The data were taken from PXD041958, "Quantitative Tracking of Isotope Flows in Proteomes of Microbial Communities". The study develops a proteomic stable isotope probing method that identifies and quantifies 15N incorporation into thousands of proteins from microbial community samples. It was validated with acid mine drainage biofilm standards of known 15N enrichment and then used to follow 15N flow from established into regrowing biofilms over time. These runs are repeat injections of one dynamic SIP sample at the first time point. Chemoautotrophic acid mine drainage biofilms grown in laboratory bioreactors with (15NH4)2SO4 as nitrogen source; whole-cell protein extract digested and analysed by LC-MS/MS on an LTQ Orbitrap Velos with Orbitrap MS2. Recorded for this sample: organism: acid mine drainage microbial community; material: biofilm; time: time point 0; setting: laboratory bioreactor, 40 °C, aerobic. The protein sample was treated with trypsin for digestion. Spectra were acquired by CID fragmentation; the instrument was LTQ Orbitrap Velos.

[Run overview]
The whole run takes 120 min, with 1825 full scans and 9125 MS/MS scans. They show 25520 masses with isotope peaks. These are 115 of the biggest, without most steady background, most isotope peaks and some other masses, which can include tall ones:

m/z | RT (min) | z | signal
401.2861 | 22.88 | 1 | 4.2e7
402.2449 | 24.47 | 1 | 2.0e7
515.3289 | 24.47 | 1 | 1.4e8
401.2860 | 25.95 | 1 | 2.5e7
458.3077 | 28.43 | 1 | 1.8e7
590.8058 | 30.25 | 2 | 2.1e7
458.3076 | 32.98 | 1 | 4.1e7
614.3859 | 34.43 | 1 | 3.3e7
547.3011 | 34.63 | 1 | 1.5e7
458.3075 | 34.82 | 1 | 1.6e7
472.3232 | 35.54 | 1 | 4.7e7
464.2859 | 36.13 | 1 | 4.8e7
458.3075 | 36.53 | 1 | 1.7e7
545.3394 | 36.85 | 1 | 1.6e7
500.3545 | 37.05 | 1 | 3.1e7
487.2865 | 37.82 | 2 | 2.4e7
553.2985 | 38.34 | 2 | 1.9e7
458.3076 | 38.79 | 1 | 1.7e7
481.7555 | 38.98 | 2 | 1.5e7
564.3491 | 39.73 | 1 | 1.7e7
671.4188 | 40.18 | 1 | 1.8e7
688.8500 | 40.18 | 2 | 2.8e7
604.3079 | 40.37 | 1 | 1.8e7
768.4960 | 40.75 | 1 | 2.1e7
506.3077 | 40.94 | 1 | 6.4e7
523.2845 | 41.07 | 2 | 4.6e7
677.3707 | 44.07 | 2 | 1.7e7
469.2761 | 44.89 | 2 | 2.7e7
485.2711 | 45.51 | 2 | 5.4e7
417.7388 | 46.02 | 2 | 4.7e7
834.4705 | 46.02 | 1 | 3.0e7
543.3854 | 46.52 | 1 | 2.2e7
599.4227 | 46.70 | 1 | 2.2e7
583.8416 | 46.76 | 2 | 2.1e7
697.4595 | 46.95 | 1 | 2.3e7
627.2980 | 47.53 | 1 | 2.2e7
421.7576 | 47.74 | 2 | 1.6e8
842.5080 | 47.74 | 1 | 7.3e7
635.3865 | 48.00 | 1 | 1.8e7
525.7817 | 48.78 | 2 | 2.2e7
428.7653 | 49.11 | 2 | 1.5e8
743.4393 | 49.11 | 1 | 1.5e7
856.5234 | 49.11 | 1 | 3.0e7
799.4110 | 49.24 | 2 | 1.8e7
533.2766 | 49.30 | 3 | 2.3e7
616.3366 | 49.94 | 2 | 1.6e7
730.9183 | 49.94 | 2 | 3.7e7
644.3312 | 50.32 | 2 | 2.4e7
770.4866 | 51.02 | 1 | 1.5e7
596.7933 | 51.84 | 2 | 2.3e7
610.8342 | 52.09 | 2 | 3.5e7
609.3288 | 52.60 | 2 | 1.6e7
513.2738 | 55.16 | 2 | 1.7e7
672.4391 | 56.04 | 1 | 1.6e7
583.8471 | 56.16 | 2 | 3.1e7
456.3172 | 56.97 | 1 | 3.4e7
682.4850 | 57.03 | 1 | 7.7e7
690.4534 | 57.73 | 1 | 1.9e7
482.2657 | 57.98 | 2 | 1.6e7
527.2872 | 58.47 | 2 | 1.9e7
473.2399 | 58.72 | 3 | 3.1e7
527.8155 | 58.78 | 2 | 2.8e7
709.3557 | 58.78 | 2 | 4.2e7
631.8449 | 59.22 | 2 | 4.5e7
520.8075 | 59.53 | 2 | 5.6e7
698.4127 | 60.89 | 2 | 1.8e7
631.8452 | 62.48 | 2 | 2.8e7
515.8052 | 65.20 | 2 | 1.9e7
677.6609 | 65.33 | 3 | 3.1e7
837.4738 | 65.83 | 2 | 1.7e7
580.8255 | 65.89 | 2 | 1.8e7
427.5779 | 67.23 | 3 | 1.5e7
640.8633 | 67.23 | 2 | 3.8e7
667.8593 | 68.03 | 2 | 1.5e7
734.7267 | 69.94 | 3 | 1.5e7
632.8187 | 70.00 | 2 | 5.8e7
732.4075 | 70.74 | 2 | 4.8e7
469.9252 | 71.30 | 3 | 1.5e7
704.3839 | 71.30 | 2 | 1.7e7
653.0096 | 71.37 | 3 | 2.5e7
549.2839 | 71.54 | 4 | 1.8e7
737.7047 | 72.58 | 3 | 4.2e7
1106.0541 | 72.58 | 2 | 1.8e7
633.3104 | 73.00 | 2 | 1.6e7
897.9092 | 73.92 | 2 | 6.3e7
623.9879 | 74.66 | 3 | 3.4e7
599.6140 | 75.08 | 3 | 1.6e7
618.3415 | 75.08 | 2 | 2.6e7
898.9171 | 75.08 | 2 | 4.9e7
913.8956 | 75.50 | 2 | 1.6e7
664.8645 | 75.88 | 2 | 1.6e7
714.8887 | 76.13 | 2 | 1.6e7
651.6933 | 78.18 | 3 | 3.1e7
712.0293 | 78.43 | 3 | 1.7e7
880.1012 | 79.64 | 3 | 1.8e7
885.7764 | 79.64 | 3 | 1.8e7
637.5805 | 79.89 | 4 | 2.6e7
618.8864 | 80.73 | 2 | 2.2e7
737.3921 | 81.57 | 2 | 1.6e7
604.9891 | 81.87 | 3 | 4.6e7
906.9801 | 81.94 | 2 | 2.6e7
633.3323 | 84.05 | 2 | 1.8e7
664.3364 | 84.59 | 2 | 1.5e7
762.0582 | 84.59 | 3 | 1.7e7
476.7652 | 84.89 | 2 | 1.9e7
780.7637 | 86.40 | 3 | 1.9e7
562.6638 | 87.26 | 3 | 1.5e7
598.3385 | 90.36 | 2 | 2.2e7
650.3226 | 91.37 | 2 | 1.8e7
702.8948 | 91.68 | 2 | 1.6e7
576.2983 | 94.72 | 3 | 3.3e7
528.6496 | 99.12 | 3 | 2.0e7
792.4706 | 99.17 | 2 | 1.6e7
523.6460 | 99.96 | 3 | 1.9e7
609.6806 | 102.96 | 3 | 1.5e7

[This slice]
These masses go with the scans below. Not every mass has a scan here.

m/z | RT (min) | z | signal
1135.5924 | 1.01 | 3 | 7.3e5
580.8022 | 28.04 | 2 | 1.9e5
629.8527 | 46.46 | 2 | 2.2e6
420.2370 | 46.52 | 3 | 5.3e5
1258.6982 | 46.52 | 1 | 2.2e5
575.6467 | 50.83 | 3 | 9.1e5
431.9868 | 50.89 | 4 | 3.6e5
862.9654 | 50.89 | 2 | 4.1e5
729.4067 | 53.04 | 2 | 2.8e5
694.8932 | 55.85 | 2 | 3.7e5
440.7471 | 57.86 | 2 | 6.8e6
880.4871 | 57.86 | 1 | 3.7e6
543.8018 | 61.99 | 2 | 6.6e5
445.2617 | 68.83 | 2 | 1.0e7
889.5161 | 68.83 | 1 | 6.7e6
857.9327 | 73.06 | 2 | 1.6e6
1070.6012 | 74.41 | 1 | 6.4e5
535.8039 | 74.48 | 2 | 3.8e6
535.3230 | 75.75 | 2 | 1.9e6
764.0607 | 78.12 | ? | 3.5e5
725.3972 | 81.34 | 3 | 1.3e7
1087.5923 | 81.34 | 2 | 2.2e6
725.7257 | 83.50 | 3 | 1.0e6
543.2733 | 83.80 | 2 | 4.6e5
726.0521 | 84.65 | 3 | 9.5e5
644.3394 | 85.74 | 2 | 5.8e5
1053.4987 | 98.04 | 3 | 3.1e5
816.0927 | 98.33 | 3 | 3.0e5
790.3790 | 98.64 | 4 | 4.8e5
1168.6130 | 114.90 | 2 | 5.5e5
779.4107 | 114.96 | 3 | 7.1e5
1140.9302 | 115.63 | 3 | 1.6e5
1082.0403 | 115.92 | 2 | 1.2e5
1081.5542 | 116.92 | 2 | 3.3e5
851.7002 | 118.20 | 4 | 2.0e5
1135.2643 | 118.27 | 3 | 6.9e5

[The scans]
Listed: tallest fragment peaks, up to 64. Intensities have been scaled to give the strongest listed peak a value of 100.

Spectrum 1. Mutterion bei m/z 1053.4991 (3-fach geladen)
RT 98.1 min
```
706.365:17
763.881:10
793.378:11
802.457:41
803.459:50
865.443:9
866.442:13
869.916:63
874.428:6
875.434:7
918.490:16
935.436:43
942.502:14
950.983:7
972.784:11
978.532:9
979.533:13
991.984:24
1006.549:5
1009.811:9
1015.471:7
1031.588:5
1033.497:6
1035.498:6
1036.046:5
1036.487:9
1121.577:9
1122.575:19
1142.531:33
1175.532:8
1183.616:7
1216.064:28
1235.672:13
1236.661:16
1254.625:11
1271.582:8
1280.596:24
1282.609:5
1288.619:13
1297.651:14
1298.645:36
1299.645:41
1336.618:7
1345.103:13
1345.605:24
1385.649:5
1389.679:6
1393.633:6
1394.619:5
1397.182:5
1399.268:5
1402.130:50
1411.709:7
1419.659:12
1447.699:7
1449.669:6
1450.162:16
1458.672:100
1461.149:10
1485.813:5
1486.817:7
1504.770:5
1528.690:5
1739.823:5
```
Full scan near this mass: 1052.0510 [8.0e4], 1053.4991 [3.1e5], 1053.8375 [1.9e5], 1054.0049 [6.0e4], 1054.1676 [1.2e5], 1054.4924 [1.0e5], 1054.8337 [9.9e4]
Ranked matches:
1) IQINEEFWDIMPDDYKDLVTHSTYGK as its M+1 isotope - 99%
Assigned peaks: 1458.672 y24++, 869.916 y15++, 1402.130 y23++, 935.436 y16++, 1142.531 y19++, 1216.064 y20++, 991.984 y17++, 1345.605 y22++ M+1, 1280.596 y21++, 706.365 y12++, 1450.162 y24-NH3++, 1345.103 y22++, 1288.619 b10, 1419.659 b11, 972.784 y24+++, 793.378 y7, 763.881 y13++, 1271.582 b10-NH3, 1175.532 b9, 1411.709 y12, 875.434 b7 M+1, 1015.471 y25+++, 1336.618 b22-H2O++, 1449.669 y24-H2O++, 874.428 b7

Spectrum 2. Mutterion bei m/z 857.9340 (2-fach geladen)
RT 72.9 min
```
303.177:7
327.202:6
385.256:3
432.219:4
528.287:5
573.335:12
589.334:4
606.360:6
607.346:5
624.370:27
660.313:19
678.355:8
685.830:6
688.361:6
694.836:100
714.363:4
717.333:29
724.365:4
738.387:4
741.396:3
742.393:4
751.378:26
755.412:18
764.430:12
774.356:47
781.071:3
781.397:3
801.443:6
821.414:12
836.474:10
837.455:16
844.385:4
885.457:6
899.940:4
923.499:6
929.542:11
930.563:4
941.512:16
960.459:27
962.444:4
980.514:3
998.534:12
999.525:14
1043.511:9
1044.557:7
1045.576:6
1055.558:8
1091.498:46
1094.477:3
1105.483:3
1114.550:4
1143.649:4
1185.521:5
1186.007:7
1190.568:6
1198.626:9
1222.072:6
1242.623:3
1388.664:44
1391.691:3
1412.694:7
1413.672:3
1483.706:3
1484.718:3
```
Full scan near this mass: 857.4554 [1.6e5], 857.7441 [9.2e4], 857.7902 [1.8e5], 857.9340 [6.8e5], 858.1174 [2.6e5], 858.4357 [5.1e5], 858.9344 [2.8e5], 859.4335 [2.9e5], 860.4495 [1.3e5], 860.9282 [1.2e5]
Ranked matches:
1) VNIPTVMVSGGPMEAGR - 99%
Assigned peaks: 694.836 y14++, 774.356 y8, 1091.498 y11, 1388.664 y14, 717.333 y7, 960.459 y10, 624.370 b6, 751.378 y15++, 660.313 y6, 755.412 b7, 941.512 b9, 837.455 b8-NH3, 998.534 b10, 836.474 b8-H2O, 1055.558 b11, 1412.694 b14, 303.177 y3, 606.360 b6-H2O, 923.499 b9-H2O, 685.830 y14-H2O++, 327.202 b3, 1190.568 y12, 607.346 b6-NH3, 528.287 PTVMV internal, 738.387 b7-NH3, 432.219 y4, 1484.718 y15-NH3, 980.514 b10-H2O

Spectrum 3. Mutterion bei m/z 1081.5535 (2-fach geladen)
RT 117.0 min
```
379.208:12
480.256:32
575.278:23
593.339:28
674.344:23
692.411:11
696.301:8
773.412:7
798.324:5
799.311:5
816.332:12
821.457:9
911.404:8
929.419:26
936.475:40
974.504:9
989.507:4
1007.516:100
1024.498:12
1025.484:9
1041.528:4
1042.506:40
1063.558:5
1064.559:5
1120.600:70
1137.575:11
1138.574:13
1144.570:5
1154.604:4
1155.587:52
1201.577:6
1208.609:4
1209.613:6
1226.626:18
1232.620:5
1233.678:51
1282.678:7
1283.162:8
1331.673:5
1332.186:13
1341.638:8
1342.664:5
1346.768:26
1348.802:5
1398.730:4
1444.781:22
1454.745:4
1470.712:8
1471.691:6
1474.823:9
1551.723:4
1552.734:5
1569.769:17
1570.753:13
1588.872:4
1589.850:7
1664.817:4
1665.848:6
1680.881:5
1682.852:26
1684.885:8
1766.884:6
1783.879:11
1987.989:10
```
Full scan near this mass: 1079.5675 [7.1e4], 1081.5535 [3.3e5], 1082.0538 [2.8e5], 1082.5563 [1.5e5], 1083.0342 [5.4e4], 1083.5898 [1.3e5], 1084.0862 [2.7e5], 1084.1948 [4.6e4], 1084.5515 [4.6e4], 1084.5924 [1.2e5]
Ranked matches:
1) DVTQEN[Deamidated]GALLIADEVITGFR - 75%
2) DVTQ[Deamidated]ENGALLIADEVITGFR - 25%
Localization is not certain.
Assigned peaks (first sequence): 1007.516 y9, 1120.600 y10, 1155.587 b11, 1233.678 y11, 936.475 y8, 1042.506 b10, 480.256 y4, 593.339 y5, 1346.768 y12, 929.419 b9, 1682.852 b16, 1226.626 b12, 1569.769 b15, 1138.574 b11-H2O M+1, 816.332 b8, 1024.498 b10-H2O, 379.208 y3, 692.411 y6, 1137.575 b11-H2O, 1783.879 b17, 1987.989 b19, 1474.823 y14, 821.457 y7, 974.504 y18++, 1025.484 b10-NH3, 911.404 b9-H2O, 1341.638 b13, 1589.850 y15, 1209.613 b12-H2O M+1, 1766.884 b17-NH3, 1552.734 b15-NH3, 798.324 b8-H2O, 799.311 b8-NH3, 1208.609 b12-H2O, 989.507 y9-H2O

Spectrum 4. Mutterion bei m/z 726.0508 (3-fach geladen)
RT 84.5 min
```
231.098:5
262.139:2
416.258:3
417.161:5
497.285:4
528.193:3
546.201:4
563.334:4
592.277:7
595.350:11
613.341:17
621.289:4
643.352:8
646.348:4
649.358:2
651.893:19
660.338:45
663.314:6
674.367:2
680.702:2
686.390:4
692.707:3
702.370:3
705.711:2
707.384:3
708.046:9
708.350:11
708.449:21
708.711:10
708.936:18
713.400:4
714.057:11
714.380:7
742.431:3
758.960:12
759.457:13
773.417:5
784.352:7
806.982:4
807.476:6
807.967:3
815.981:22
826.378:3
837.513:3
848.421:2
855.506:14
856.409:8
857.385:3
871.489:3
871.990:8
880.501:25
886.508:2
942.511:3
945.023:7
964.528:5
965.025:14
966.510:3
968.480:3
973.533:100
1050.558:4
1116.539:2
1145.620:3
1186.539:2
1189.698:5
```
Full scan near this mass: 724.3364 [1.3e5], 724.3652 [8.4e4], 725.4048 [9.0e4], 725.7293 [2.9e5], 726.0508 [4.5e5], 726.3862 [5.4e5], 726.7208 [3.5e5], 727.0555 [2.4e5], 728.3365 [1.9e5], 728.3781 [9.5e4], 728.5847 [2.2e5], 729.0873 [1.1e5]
Ranked matches:
1) TQ[Deamidated]GQ[Deamidated]ENTIIPVVITVYKDR - 90%
Assigned peaks: 973.533 y17++, 880.501 y15++, 815.981 y14++, 651.893 y11++, 965.025 y17-NH3++, 759.457 y13++ M+1, 758.960 y13++, 595.350 y10++, 871.990 y15-NH3++, 945.023 y16++, 1189.698 y10, 417.161 b4, 964.528 y17-H2O++, 231.098 b2, 546.201 b5, 497.285 y8++, 806.982 y14-H2O++, 528.193 b5-H2O, 871.489 y15-H2O++, 649.358 y17+++

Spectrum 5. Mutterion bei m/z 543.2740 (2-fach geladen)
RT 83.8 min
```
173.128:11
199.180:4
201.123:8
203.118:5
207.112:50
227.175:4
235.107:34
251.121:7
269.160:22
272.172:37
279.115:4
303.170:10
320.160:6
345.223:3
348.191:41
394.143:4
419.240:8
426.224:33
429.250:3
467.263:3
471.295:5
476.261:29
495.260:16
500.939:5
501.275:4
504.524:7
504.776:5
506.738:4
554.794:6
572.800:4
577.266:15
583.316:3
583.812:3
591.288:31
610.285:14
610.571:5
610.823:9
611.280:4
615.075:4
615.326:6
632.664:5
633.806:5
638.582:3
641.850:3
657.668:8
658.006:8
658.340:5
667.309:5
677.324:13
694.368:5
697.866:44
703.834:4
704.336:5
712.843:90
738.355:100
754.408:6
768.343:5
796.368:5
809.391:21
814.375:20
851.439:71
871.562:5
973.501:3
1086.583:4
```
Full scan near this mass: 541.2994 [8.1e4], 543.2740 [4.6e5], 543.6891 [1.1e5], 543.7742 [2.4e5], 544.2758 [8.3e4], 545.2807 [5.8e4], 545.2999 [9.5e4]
Ranked matches:
1) SFIFDGFPR - 99%
Assigned peaks: 738.355 y6, 851.439 y7, 207.112 a2, 348.191 b3, 272.172 y2, 235.107 b2, 426.224 y7++, 591.288 y5, 476.261 y4, 814.375 b7, 495.260 b4, 610.285 b5, 419.240 y3, 796.368 b7-H2O, 667.309 b6, 467.263 a4

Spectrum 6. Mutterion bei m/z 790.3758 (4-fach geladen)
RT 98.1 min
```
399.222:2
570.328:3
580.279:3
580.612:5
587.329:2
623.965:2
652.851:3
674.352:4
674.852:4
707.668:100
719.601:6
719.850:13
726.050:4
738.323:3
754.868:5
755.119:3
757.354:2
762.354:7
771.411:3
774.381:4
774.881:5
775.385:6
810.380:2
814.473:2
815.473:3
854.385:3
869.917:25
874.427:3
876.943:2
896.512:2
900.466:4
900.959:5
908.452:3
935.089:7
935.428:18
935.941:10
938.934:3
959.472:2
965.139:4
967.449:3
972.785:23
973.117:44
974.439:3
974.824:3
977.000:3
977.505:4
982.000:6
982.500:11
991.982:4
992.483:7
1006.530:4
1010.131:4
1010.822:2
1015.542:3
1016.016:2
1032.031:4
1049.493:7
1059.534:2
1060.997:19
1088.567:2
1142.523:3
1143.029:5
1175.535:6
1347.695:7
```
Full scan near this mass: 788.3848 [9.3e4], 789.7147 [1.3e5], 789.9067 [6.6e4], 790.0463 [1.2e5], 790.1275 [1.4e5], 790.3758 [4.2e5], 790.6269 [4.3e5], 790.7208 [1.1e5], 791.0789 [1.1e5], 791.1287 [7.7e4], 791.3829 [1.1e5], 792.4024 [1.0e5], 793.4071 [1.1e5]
Ranked matches:
1) IQINEEFWDIMPDDYKDLVTHSTYGK as its M+1 isotope - 85%
Assigned peaks: 973.117 y24+++ M+1, 869.917 y15++, 972.785 y24+++, 935.428 y16++, 992.483 y17++ M+1, 1049.493 y18++, 935.089 y23+++, 1175.535 b9, 1143.029 y19++ M+1, 754.868 y13-H2O++, 580.612 y15+++ M+1, 991.982 y17++, 874.427 b7, 580.279 y15+++, 1142.523 y19++, 623.965 y16+++

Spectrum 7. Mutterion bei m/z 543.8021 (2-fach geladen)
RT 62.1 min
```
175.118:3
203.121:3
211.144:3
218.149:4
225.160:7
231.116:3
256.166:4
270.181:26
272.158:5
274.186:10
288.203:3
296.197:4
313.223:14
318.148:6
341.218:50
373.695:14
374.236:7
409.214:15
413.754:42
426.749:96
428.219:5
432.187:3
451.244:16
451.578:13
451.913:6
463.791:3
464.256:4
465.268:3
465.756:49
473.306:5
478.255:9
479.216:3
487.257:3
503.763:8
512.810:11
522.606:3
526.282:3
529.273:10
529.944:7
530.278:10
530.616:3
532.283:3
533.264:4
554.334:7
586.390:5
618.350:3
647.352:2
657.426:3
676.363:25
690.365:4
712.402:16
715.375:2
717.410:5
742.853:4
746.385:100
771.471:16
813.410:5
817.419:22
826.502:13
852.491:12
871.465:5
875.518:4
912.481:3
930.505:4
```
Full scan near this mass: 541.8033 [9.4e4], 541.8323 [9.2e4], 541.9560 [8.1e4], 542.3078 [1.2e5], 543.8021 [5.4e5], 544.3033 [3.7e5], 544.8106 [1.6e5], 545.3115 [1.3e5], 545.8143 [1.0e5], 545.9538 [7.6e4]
Ranked matches:
1) GVLAPM[Oxidation]LDVR - 95%
Assigned peaks: 746.385 y6, 341.218 b4, 465.756 y8++, 270.181 b3, 817.419 y7, 409.214 y7++, 313.223 a4, 373.695 y6++, 274.186 y2, 813.410 b8, 930.505 y8, 912.481 b9, 175.118 y1

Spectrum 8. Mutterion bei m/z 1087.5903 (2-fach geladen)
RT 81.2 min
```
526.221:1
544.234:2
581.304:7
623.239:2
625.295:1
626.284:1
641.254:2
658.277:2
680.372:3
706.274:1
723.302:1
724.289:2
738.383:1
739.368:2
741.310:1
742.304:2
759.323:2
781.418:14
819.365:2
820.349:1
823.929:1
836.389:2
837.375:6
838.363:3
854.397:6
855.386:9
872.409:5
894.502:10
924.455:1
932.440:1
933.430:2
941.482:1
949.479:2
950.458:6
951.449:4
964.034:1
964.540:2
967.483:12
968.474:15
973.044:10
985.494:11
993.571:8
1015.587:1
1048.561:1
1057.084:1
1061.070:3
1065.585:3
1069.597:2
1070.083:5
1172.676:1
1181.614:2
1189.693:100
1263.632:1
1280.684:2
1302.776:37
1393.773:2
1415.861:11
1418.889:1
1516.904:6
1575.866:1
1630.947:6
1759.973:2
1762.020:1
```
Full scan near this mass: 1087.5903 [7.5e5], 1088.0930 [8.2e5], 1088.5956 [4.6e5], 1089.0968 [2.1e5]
Ranked matches:
1) TQGQENTIIPVVITVYKDR - 99%
Assigned peaks: 1189.693 y10, 1302.776 y11, 968.474 b9-NH3, 781.418 y6, 967.483 b9-H2O, 985.494 b9, 1415.861 y12, 894.502 y7, 973.044 y17++, 855.386 b8-NH3, 993.571 y8, 581.304 y4, 854.397 b8-H2O, 1630.947 y14, 1516.904 y13, 872.409 b8, 680.372 y5, 742.304 b7-NH3, 641.254 b6-NH3, 964.540 y17-H2O++ M+1, 544.234 b5, 759.323 b7, 1181.614 b11, 1393.773 b13, 658.277 b6, 1280.684 b12, 741.310 b7-H2O, 1172.676 y10-NH3, 964.034 y17-H2O++, 526.221 b5-H2O, 1575.866 b15-H2O

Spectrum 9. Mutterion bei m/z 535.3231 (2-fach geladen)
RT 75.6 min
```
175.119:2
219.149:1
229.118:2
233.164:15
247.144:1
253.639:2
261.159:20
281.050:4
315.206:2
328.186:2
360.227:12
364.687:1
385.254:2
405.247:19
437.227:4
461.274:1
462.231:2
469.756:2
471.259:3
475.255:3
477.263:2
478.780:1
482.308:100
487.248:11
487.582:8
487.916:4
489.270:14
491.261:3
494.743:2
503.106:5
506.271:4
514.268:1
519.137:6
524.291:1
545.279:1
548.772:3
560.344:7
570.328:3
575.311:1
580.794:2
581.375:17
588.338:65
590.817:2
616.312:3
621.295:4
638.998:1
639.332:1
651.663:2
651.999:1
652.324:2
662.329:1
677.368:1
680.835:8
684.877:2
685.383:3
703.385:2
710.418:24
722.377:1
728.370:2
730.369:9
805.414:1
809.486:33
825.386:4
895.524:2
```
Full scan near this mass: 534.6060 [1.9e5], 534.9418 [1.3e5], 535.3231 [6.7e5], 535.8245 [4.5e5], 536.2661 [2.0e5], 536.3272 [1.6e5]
Ranked matches:
1) LFVEVPPLR - 99%
Assigned peaks: 482.308 y4, 588.338 b5, 809.486 y7, 710.418 y6, 261.159 b2, 405.247 y7++, 581.375 y5, 233.164 a2, 489.270 b4, 360.227 b3, 560.344 a5, 471.259 b4-H2O, 570.328 b5-H2O, 475.255 FVEV internal, 328.186 VEV internal, 229.118 VE internal, 895.524 b8, 175.119 y1, 385.254 y3, 461.274 a4, 478.780 y8++, 219.149 FV-CO internal, 247.144 FV internal

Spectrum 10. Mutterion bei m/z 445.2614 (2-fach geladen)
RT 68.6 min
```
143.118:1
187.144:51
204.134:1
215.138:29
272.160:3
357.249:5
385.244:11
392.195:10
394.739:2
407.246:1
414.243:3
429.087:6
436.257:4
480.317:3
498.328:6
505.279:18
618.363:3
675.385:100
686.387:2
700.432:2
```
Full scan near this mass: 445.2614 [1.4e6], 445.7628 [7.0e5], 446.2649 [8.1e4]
Ranked matches:
1) TLGILGMGK - 99%
Assigned peaks: 675.385 y7, 187.144 a2, 215.138 b2, 505.279 y5, 385.244 b4, 392.195 y4, 498.328 b5, 357.249 a4, 436.257 precursor-H2O++, 272.160 b3, 618.363 y6, 480.317 b5-H2O, 686.387 b7, 394.739 y8++, 204.134 y2

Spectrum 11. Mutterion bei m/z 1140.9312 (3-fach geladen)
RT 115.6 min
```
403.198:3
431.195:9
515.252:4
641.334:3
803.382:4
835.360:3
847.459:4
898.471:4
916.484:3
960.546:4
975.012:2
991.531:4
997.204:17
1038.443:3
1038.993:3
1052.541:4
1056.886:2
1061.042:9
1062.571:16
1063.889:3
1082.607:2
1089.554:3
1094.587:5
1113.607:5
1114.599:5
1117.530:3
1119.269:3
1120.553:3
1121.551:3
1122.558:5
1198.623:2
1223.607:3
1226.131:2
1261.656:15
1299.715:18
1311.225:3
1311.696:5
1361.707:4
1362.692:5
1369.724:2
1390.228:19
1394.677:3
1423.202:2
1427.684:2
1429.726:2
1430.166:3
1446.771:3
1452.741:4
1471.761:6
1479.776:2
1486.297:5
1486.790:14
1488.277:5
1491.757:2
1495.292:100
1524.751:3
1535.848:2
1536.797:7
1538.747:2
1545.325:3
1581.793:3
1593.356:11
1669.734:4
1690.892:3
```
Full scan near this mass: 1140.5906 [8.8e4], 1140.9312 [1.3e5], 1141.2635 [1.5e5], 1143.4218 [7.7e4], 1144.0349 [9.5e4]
Ranked matches:
1) M[Oxidation]SPVPLGTVPIYEAIHQVGDPLELTTEDLLR as its M+1 isotope - 90%
Assigned peaks: 1495.292 y27++, 1390.228 y25++, 1299.715 y11, 1062.571 y29+++, 1261.656 y22++, 1486.790 y27-NH3++, 1593.356 y29++, 1061.042 b20++, 431.195 b4, 1471.761 b14, 1486.297 y27-H2O++, 1052.541 b20-NH3++, 1452.741 b27++, 898.471 b9, 1361.707 y24++, 960.546 y8, 847.459 y7, 1119.269 precursor-CH4SO+++, 641.334 b6, 403.198 a4, 1446.771 y26++, 916.484 b17-H2O++, 1535.848 y28-H2O++, 975.012 b18++

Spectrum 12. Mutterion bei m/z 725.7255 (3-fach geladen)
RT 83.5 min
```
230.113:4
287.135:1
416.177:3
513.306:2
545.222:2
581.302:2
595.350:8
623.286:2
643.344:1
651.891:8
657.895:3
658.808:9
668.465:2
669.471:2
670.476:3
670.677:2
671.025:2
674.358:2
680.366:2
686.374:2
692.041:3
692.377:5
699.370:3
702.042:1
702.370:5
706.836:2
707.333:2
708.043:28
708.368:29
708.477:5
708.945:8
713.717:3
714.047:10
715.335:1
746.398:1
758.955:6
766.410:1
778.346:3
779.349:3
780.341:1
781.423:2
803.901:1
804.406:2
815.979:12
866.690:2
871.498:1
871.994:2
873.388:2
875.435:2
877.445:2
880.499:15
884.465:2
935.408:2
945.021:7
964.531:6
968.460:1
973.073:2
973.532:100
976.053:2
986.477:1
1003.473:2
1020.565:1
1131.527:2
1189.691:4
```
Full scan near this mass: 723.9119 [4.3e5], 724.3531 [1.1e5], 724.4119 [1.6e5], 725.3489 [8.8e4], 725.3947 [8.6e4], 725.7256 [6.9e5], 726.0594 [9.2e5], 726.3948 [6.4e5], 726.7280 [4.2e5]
Compared with scan 4, the neutral mass is about 0.98 Da lighter. The peaks in common include scan 4's y10, y10++, y11++, y13++, y14++, y15++, y16++ and y17++. Moved by the same mass: that scan's b4 to 416.177, b5 to 545.222.
Ranked matches:
1) TQGQ[Deamidated]ENTIIPVVITVYKDR - 99%
Assigned peaks: 973.532 y17++, 880.499 y15++, 815.979 y14++, 651.891 y11++, 595.350 y10++, 945.021 y16++, 964.531 y17-H2O++, 758.955 y13++, 692.377 y18+++ M+1, 230.113 b2, 1189.691 y10, 692.041 y18+++, 416.177 b4, 871.994 y15-NH3++, 873.388 b8, 680.366 y5, 545.222 b5, 581.302 y4, 781.423 y6, 968.460 b9-H2O, 287.135 b3, 986.477 b9, 871.498 y15-H2O++

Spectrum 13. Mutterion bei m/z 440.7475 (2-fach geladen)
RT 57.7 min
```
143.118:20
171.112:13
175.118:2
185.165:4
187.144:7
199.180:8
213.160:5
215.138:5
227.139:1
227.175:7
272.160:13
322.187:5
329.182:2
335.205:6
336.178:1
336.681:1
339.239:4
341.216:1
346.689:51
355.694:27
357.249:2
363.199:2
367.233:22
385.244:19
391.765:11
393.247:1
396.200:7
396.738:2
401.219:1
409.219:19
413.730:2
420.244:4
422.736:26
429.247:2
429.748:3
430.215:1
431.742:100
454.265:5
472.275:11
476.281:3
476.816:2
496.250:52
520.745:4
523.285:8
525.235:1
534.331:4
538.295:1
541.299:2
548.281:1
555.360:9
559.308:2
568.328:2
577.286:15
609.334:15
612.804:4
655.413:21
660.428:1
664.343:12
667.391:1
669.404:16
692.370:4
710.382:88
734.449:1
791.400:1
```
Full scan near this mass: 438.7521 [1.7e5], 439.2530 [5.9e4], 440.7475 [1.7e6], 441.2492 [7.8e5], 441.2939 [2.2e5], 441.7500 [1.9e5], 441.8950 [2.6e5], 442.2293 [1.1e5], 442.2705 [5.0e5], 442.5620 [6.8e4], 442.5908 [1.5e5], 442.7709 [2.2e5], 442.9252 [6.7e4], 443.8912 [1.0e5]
Ranked matches:
1) AVTLSSFR - 99%
Assigned peaks: 431.742 precursor-H2O++, 710.382 y6, 496.250 y4, 346.689 y6-H2O++, 355.694 y6++, 367.233 b4-H2O, 143.118 a2, 385.244 b4, 409.219 y3, 609.334 y5, 171.112 b2, 272.160 b3, 472.275 b5, 187.144 TL-CO internal, 322.187 y2, 215.138 TL internal, 454.265 b5-H2O, 692.370 y6-H2O, 559.308 b6, 357.249 a4, 175.118 y1, 541.299 b6-H2O

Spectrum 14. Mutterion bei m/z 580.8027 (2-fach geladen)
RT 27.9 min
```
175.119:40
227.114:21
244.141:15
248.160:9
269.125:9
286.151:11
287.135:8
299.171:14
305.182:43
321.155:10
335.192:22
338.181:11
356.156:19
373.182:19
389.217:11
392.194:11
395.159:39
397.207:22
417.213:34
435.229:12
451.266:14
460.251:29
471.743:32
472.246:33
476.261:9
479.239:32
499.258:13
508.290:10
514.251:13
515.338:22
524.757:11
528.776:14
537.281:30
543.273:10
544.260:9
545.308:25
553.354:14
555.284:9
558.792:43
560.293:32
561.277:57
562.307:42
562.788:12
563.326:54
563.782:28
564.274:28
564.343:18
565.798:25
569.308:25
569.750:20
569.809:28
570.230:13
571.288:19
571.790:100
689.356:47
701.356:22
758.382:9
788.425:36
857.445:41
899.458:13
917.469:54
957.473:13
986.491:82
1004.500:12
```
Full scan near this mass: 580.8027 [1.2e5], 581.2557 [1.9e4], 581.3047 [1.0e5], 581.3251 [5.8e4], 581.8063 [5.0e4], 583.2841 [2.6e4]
Ranked matches:
1) SREVTQGVER - 99%
Assigned peaks: 986.491 b9, 917.469 y8, 689.356 y6, 857.445 b8, 175.119 y1, 788.425 y7, 472.246 b4, 460.251 y4, 701.356 b6, 227.114 b2-NH3, 373.182 b3, 356.156 b3-NH3, 571.288 y5-NH3, 244.141 b2, 528.776 y9-NH3++, 899.458 y8-H2O, 286.151 y2-H2O, 555.284 b5-H2O, 758.382 b7, 287.135 y2-NH3

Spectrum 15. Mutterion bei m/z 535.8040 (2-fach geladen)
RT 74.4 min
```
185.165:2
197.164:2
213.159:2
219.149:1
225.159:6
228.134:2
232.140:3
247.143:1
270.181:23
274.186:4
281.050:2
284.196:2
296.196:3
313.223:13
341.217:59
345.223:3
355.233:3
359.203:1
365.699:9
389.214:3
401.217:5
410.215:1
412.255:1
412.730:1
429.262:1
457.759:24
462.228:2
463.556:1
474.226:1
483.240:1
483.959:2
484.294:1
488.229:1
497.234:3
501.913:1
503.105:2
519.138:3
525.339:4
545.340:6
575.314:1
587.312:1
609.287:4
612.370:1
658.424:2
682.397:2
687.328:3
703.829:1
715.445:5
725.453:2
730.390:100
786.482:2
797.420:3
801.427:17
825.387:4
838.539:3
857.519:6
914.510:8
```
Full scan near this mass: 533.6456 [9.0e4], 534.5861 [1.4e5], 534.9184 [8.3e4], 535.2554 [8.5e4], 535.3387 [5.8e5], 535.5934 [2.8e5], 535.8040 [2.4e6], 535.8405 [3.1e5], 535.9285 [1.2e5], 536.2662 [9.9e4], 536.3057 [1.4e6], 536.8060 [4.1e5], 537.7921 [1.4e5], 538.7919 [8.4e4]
Relative to scan 7, the neutral mass is about 16.00 Da lighter. The peaks in common include scan 7's b3, b4 and y2. Shifted by that mass, divided by the ion's charge: scan 7's b8 to 797.420, y6 to 730.390, y6++ to 365.699, y7 to 801.427, y7++ to 401.217.
Ranked matches:
1) GVLAPMLDVR - 99%
Assigned peaks: 730.390 y6, 341.217 b4, 457.759 y8++, 270.181 b3, 801.427 y7, 313.223 a4, 365.699 y6++, 914.510 y8, 401.217 y7++, 274.186 y2, 389.214 y3, 797.420 b8, 682.397 b7, 213.159 VL internal, 185.165 VL-CO internal, 284.196 VLA internal

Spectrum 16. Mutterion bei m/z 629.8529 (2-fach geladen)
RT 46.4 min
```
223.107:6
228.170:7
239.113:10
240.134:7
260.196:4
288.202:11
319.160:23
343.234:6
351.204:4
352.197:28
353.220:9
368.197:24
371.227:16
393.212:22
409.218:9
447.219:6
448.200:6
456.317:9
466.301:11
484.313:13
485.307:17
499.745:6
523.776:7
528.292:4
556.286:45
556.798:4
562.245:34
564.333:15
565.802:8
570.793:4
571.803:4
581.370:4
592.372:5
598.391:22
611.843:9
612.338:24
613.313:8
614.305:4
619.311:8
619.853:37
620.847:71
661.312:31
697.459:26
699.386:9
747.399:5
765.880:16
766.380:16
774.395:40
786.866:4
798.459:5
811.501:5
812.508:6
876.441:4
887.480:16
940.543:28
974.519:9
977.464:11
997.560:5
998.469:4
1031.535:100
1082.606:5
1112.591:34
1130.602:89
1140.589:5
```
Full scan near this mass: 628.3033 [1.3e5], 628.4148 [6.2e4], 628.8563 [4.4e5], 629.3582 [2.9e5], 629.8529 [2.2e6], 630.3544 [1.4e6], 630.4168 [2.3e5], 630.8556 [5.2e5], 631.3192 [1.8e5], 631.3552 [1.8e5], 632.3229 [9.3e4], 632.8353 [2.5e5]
Ranked matches:
1) KVGSLLVNQ[Deamidated]GDK - 98%
Assigned peaks: 1031.535 y10, 1130.602 y11, 620.847 precursor-H2O++, 774.395 y7, 1112.591 b11, 562.245 y5, 661.312 y6, 940.543 b9, 697.459 b7, 319.160 y3, 598.391 b6, 485.307 b5, 371.227 GSLL internal, 887.480 y8, 974.519 y9, 565.802 y11++, 228.170 b2, 448.200 y4, 811.501 b8, 997.560 b10, 581.370 b6-NH3, 556.798 b11++

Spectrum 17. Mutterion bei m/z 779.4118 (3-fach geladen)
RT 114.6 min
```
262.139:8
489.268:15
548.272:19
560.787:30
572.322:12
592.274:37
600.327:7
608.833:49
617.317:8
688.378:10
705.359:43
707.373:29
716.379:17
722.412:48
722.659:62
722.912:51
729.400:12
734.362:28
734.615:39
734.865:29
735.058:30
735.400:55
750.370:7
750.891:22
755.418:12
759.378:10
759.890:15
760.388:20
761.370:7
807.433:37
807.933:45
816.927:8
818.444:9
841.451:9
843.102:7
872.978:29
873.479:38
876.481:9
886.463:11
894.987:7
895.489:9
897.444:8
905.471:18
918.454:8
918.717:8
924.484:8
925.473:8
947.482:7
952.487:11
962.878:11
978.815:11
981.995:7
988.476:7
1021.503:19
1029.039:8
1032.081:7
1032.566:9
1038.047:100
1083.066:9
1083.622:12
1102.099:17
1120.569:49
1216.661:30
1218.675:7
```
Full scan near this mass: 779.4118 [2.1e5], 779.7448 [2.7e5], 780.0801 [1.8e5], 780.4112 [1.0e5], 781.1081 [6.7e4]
Ranked matches:
1) TAFLDPFTQVPTLSLICNIKD - 99%
Assigned peaks: 608.833 y11++, 1120.569 b10, 705.359 y6, 592.274 y5, 1216.661 y11, 1021.503 b9, 548.272 b5, 905.471 y8, 1102.099 b20++, 489.268 y4, 952.487 y17++, 886.463 y16-NH3++, 895.489 y16++ M+1, 818.444 y7, 262.139 y2, 600.327 y11-NH3++, 894.987 y16++

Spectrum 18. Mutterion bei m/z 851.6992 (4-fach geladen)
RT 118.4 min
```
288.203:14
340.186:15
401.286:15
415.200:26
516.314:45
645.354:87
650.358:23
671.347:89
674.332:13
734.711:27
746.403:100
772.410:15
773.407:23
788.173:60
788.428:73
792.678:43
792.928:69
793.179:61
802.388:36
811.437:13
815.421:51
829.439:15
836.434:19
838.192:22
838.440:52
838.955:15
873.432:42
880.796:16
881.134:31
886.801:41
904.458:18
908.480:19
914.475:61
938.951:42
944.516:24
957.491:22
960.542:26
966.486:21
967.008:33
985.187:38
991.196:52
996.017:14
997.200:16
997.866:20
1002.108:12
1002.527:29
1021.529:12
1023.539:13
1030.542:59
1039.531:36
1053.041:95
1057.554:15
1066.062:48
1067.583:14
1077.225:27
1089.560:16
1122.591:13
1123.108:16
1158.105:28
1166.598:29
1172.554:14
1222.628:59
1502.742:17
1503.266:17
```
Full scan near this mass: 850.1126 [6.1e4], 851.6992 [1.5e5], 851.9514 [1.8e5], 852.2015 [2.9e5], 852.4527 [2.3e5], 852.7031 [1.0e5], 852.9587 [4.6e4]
Ranked matches:
1) MSPVPLGTVPIYEAIHQVGDPLELTTEDLLR - 90%
Assigned peaks: 746.403 y6, 1053.041 b20++, 645.354 y5, 1222.628 b23++, 1066.062 y19-H2O++, 516.314 y4, 967.008 b18++, 1158.105 b22++, 960.542 y8, 415.200 b4, 650.358 y11++, 908.480 b17-H2O++, 997.200 y27+++, 340.186 PLE internal, 829.439 y7-H2O, 401.286 y3, 288.203 y2

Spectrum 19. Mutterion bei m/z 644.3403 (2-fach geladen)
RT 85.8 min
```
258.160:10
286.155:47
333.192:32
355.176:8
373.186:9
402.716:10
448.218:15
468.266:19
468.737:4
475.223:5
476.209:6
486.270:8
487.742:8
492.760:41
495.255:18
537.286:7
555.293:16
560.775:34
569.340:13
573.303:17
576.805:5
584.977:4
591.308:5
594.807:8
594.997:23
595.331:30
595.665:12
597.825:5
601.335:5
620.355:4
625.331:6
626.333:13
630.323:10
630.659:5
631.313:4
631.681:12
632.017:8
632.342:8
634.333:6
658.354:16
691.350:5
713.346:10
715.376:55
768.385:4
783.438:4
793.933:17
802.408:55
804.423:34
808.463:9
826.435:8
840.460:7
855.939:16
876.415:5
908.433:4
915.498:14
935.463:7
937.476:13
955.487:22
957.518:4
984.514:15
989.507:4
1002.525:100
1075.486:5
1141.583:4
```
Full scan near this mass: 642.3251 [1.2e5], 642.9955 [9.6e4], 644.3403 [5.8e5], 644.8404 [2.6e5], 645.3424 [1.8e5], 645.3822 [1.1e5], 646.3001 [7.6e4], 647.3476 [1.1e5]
Ranked matches:
1) VWSLSGPIDWK - 99%
Assigned peaks: 1002.525 y9, 715.376 y6, 802.408 y7, 286.155 b2, 492.760 y9-H2O++, 333.192 y2, 955.487 b9, 573.303 b5, 555.293 b5-H2O, 658.354 y5, 984.514 y9-H2O, 448.218 y3, 915.498 y8, 937.476 b9-H2O, 258.160 a2, 630.323 b6, 373.186 b3, 486.270 b4, 594.807 y10++, 355.176 b3-H2O, 840.460 b8

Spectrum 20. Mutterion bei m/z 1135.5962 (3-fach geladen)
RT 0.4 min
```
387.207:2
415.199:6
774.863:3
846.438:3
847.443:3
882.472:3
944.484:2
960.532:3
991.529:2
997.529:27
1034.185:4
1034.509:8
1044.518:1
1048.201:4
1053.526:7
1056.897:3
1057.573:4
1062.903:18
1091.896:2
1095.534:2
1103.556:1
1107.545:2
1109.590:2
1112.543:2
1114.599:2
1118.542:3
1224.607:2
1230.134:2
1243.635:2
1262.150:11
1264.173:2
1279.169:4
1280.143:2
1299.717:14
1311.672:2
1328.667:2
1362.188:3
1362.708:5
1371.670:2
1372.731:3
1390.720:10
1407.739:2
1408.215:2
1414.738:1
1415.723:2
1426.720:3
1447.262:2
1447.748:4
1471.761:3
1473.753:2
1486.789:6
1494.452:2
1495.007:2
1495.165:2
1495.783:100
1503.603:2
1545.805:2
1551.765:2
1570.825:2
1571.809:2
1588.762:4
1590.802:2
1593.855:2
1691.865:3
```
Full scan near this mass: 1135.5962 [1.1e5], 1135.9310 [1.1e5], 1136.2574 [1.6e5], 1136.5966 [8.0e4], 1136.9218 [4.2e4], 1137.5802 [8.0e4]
Relative to scan 18, this peptide measures about 1.00 Da heavier. Shared peaks include scan 18's b4 and y8. Shifted by that mass, divided by the ion's charge: scan 18's b20++ to 1053.526.
Ranked matches:
1) MSPVPLGTVPIYEAIHQ[Deamidated]VGDPLELTTEDLLR - 80%
Assigned peaks: 1495.783 y27++, 1062.903 y29+++, 1299.717 y11, 1262.150 y22++, 1390.720 y25++, 1053.526 b20++, 1486.789 y27-H2O++, 415.199 b4, 847.443 y7, 1471.761 y13, 882.472 b9, 1362.188 y24++, 960.532 y8, 387.207 a4, 1593.855 y29++, 1311.672 y23++, 1447.262 y26++, 1570.825 y14, 1414.738 y12, 1044.518 b20-H2O++

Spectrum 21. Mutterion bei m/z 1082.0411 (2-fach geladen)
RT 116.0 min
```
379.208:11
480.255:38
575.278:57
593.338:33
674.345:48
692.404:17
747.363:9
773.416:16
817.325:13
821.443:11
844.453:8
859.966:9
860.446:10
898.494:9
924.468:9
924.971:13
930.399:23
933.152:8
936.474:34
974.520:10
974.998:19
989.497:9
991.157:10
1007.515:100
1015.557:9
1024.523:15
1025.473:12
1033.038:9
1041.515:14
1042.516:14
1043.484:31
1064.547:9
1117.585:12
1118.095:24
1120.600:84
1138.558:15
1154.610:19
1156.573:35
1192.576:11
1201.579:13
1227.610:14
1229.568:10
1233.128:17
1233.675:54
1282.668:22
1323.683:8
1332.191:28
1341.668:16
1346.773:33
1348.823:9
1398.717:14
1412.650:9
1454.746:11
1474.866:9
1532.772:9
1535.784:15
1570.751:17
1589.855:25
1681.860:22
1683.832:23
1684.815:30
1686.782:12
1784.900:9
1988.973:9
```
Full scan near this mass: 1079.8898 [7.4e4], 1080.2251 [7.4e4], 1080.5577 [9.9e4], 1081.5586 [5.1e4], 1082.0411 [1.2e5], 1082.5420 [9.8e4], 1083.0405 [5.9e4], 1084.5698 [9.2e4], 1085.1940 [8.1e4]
Ranked matches:
1) DVTQ[Deamidated]EN[Deamidated]GALLIADEVITGFR - 95%
Assigned peaks: 1007.515 y9, 1120.600 y10, 1233.675 y11, 480.255 y4, 1156.573 b11, 936.474 y8, 593.338 y5, 1346.773 y12, 1043.484 b10, 1589.855 y15, 1683.832 b16, 930.399 b9, 974.998 y18++, 692.404 y6, 1570.751 b15, 1138.558 b11-H2O, 1024.523 y19++, 1227.610 b12, 817.325 b8, 924.971 y17++ M+1, 1025.473 b10-H2O, 821.443 y7, 379.208 y3, 1988.973 b19, 1784.900 b17, 989.497 y9-H2O, 859.966 y16++, 924.468 y17++

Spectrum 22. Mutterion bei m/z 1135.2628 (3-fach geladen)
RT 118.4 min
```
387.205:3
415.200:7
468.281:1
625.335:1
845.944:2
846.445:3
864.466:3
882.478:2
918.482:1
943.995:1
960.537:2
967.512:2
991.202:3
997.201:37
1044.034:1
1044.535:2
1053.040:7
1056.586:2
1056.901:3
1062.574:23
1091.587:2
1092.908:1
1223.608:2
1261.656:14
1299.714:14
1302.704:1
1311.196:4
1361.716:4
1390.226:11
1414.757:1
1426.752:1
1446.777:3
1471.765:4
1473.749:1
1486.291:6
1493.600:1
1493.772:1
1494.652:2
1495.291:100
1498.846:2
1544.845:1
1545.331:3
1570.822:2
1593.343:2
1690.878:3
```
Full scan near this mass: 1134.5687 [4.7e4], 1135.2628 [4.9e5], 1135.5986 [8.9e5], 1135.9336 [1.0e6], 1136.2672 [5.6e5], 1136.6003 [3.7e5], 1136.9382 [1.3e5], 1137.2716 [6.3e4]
Same neutral mass as scan 18, in a different charge state and at about the same time. The peaks in common include that scan's b4, b20++ and y8.
Ranked matches:
1) MSPVPLGTVPIYEAIHQVGDPLELTTEDLLR - 90%
Assigned peaks: 1495.291 y27++, 1062.574 y29+++, 1261.656 y22++, 1299.714 y11, 1390.226 y25++, 1053.040 b20++, 415.200 b4, 1486.291 y27-H2O++, 1361.716 y24++, 1311.196 y23++, 1471.765 y13, 387.205 a4, 1446.777 y26++, 864.466 b9-H2O, 882.478 b9, 1091.587 y30+++, 1593.343 y29++, 960.537 y8, 1044.535 b20-NH3++, 1570.822 y14, 1544.845 y28++, 625.335 b6, 1414.757 y12, 1302.704 y23-NH3++, 1044.034 b20-H2O++, 918.482 y16++, 468.281 PLGTV internal

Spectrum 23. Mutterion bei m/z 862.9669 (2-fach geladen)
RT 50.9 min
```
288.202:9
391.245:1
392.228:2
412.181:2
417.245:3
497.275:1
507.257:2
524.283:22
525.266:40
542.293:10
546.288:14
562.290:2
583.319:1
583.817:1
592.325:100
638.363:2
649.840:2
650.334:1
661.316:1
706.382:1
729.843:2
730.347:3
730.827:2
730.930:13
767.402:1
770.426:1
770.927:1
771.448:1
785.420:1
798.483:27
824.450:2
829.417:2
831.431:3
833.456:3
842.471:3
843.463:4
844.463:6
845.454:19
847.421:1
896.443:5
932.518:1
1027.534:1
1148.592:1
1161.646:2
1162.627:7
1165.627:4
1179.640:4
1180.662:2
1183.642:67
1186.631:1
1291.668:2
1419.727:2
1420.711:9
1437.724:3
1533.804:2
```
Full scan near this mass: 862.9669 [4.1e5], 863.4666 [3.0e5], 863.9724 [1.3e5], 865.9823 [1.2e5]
Ranked matches:
1) QGKLDPVIGRDEEIR - 99%
Assigned peaks: 592.325 y10++, 1183.642 y10, 525.266 b5-NH3, 524.283 b5-H2O, 546.288 y4, 542.293 b5, 288.202 y2, 1420.711 b13-NH3, 1162.627 b11-NH3, 1165.627 y10-H2O, 1179.640 b11, 1437.724 b13, 417.245 y3, 638.363 PVIGRD internal, 1419.727 b13-H2O, 649.840 y11++, 1161.646 b11-H2O, 1291.668 b12-NH3, 1533.804 b14-NH3, 661.316 y5, 583.817 y10-NH3++, 770.927 y13++ M+1, 767.402 b14-NH3++, 706.382 y12++, 583.319 y10-H2O++, 770.426 y13++

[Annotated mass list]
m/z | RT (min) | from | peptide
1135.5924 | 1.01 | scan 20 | MSPVPLGTVPIYEAIHQ[Deamidated]VGDPLELTTEDLLR (uncertain)
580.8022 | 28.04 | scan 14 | SREVTQGVER
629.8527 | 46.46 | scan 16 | KVGSLLVNQ[Deamidated]GDK
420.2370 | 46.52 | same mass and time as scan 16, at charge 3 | KVGSLLVNQ[Deamidated]GDK
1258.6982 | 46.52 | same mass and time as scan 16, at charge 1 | KVGSLLVNQ[Deamidated]GDK
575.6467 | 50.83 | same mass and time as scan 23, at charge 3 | QGKLDPVIGRDEEIR
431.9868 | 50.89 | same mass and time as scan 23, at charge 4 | QGKLDPVIGRDEEIR
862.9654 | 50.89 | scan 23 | QGKLDPVIGRDEEIR
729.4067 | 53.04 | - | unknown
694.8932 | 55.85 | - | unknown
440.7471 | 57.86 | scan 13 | AVTLSSFR
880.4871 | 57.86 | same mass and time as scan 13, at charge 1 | AVTLSSFR
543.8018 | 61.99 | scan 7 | GVLAPM[Oxidation]LDVR
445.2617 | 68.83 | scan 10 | TLGILGMGK
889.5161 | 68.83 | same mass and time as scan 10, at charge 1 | TLGILGMGK
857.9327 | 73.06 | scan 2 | VNIPTVMVSGGPMEAGR
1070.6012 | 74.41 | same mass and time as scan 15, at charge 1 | GVLAPMLDVR
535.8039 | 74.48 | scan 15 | GVLAPMLDVR
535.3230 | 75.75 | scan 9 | LFVEVPPLR
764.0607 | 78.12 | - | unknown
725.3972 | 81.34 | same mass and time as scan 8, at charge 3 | TQGQENTIIPVVITVYKDR
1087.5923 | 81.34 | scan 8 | TQGQENTIIPVVITVYKDR
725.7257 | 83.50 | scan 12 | TQGQ[Deamidated]ENTIIPVVITVYKDR
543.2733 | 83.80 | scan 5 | SFIFDGFPR
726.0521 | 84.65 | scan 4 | TQ[Deamidated]GQ[Deamidated]ENTIIPVVITVYKDR
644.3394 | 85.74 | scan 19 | VWSLSGPIDWK
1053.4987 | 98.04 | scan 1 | IQINEEFWDIMPDDYKDLVTHSTYGK as its M+1 isotope
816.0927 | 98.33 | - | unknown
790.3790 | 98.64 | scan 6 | IQINEEFWDIMPDDYKDLVTHSTYGK as its M+1 isotope
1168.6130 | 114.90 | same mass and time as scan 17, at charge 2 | TAFLDPFTQVPTLSLICNIKD
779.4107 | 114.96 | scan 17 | TAFLDPFTQVPTLSLICNIKD
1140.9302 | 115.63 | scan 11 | M[Oxidation]SPVPLGTVPIYEAIHQVGDPLELTTEDLLR as its M+1 isotope
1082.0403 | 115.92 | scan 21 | DVTQ[Deamidated]EN[Deamidated]GALLIADEVITGFR
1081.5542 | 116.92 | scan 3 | DVTQEN[Deamidated]GALLIADEVITGFR (site uncertain)
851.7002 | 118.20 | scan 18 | MSPVPLGTVPIYEAIHQVGDPLELTTEDLLR
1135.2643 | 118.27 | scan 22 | MSPVPLGTVPIYEAIHQVGDPLELTTEDLLR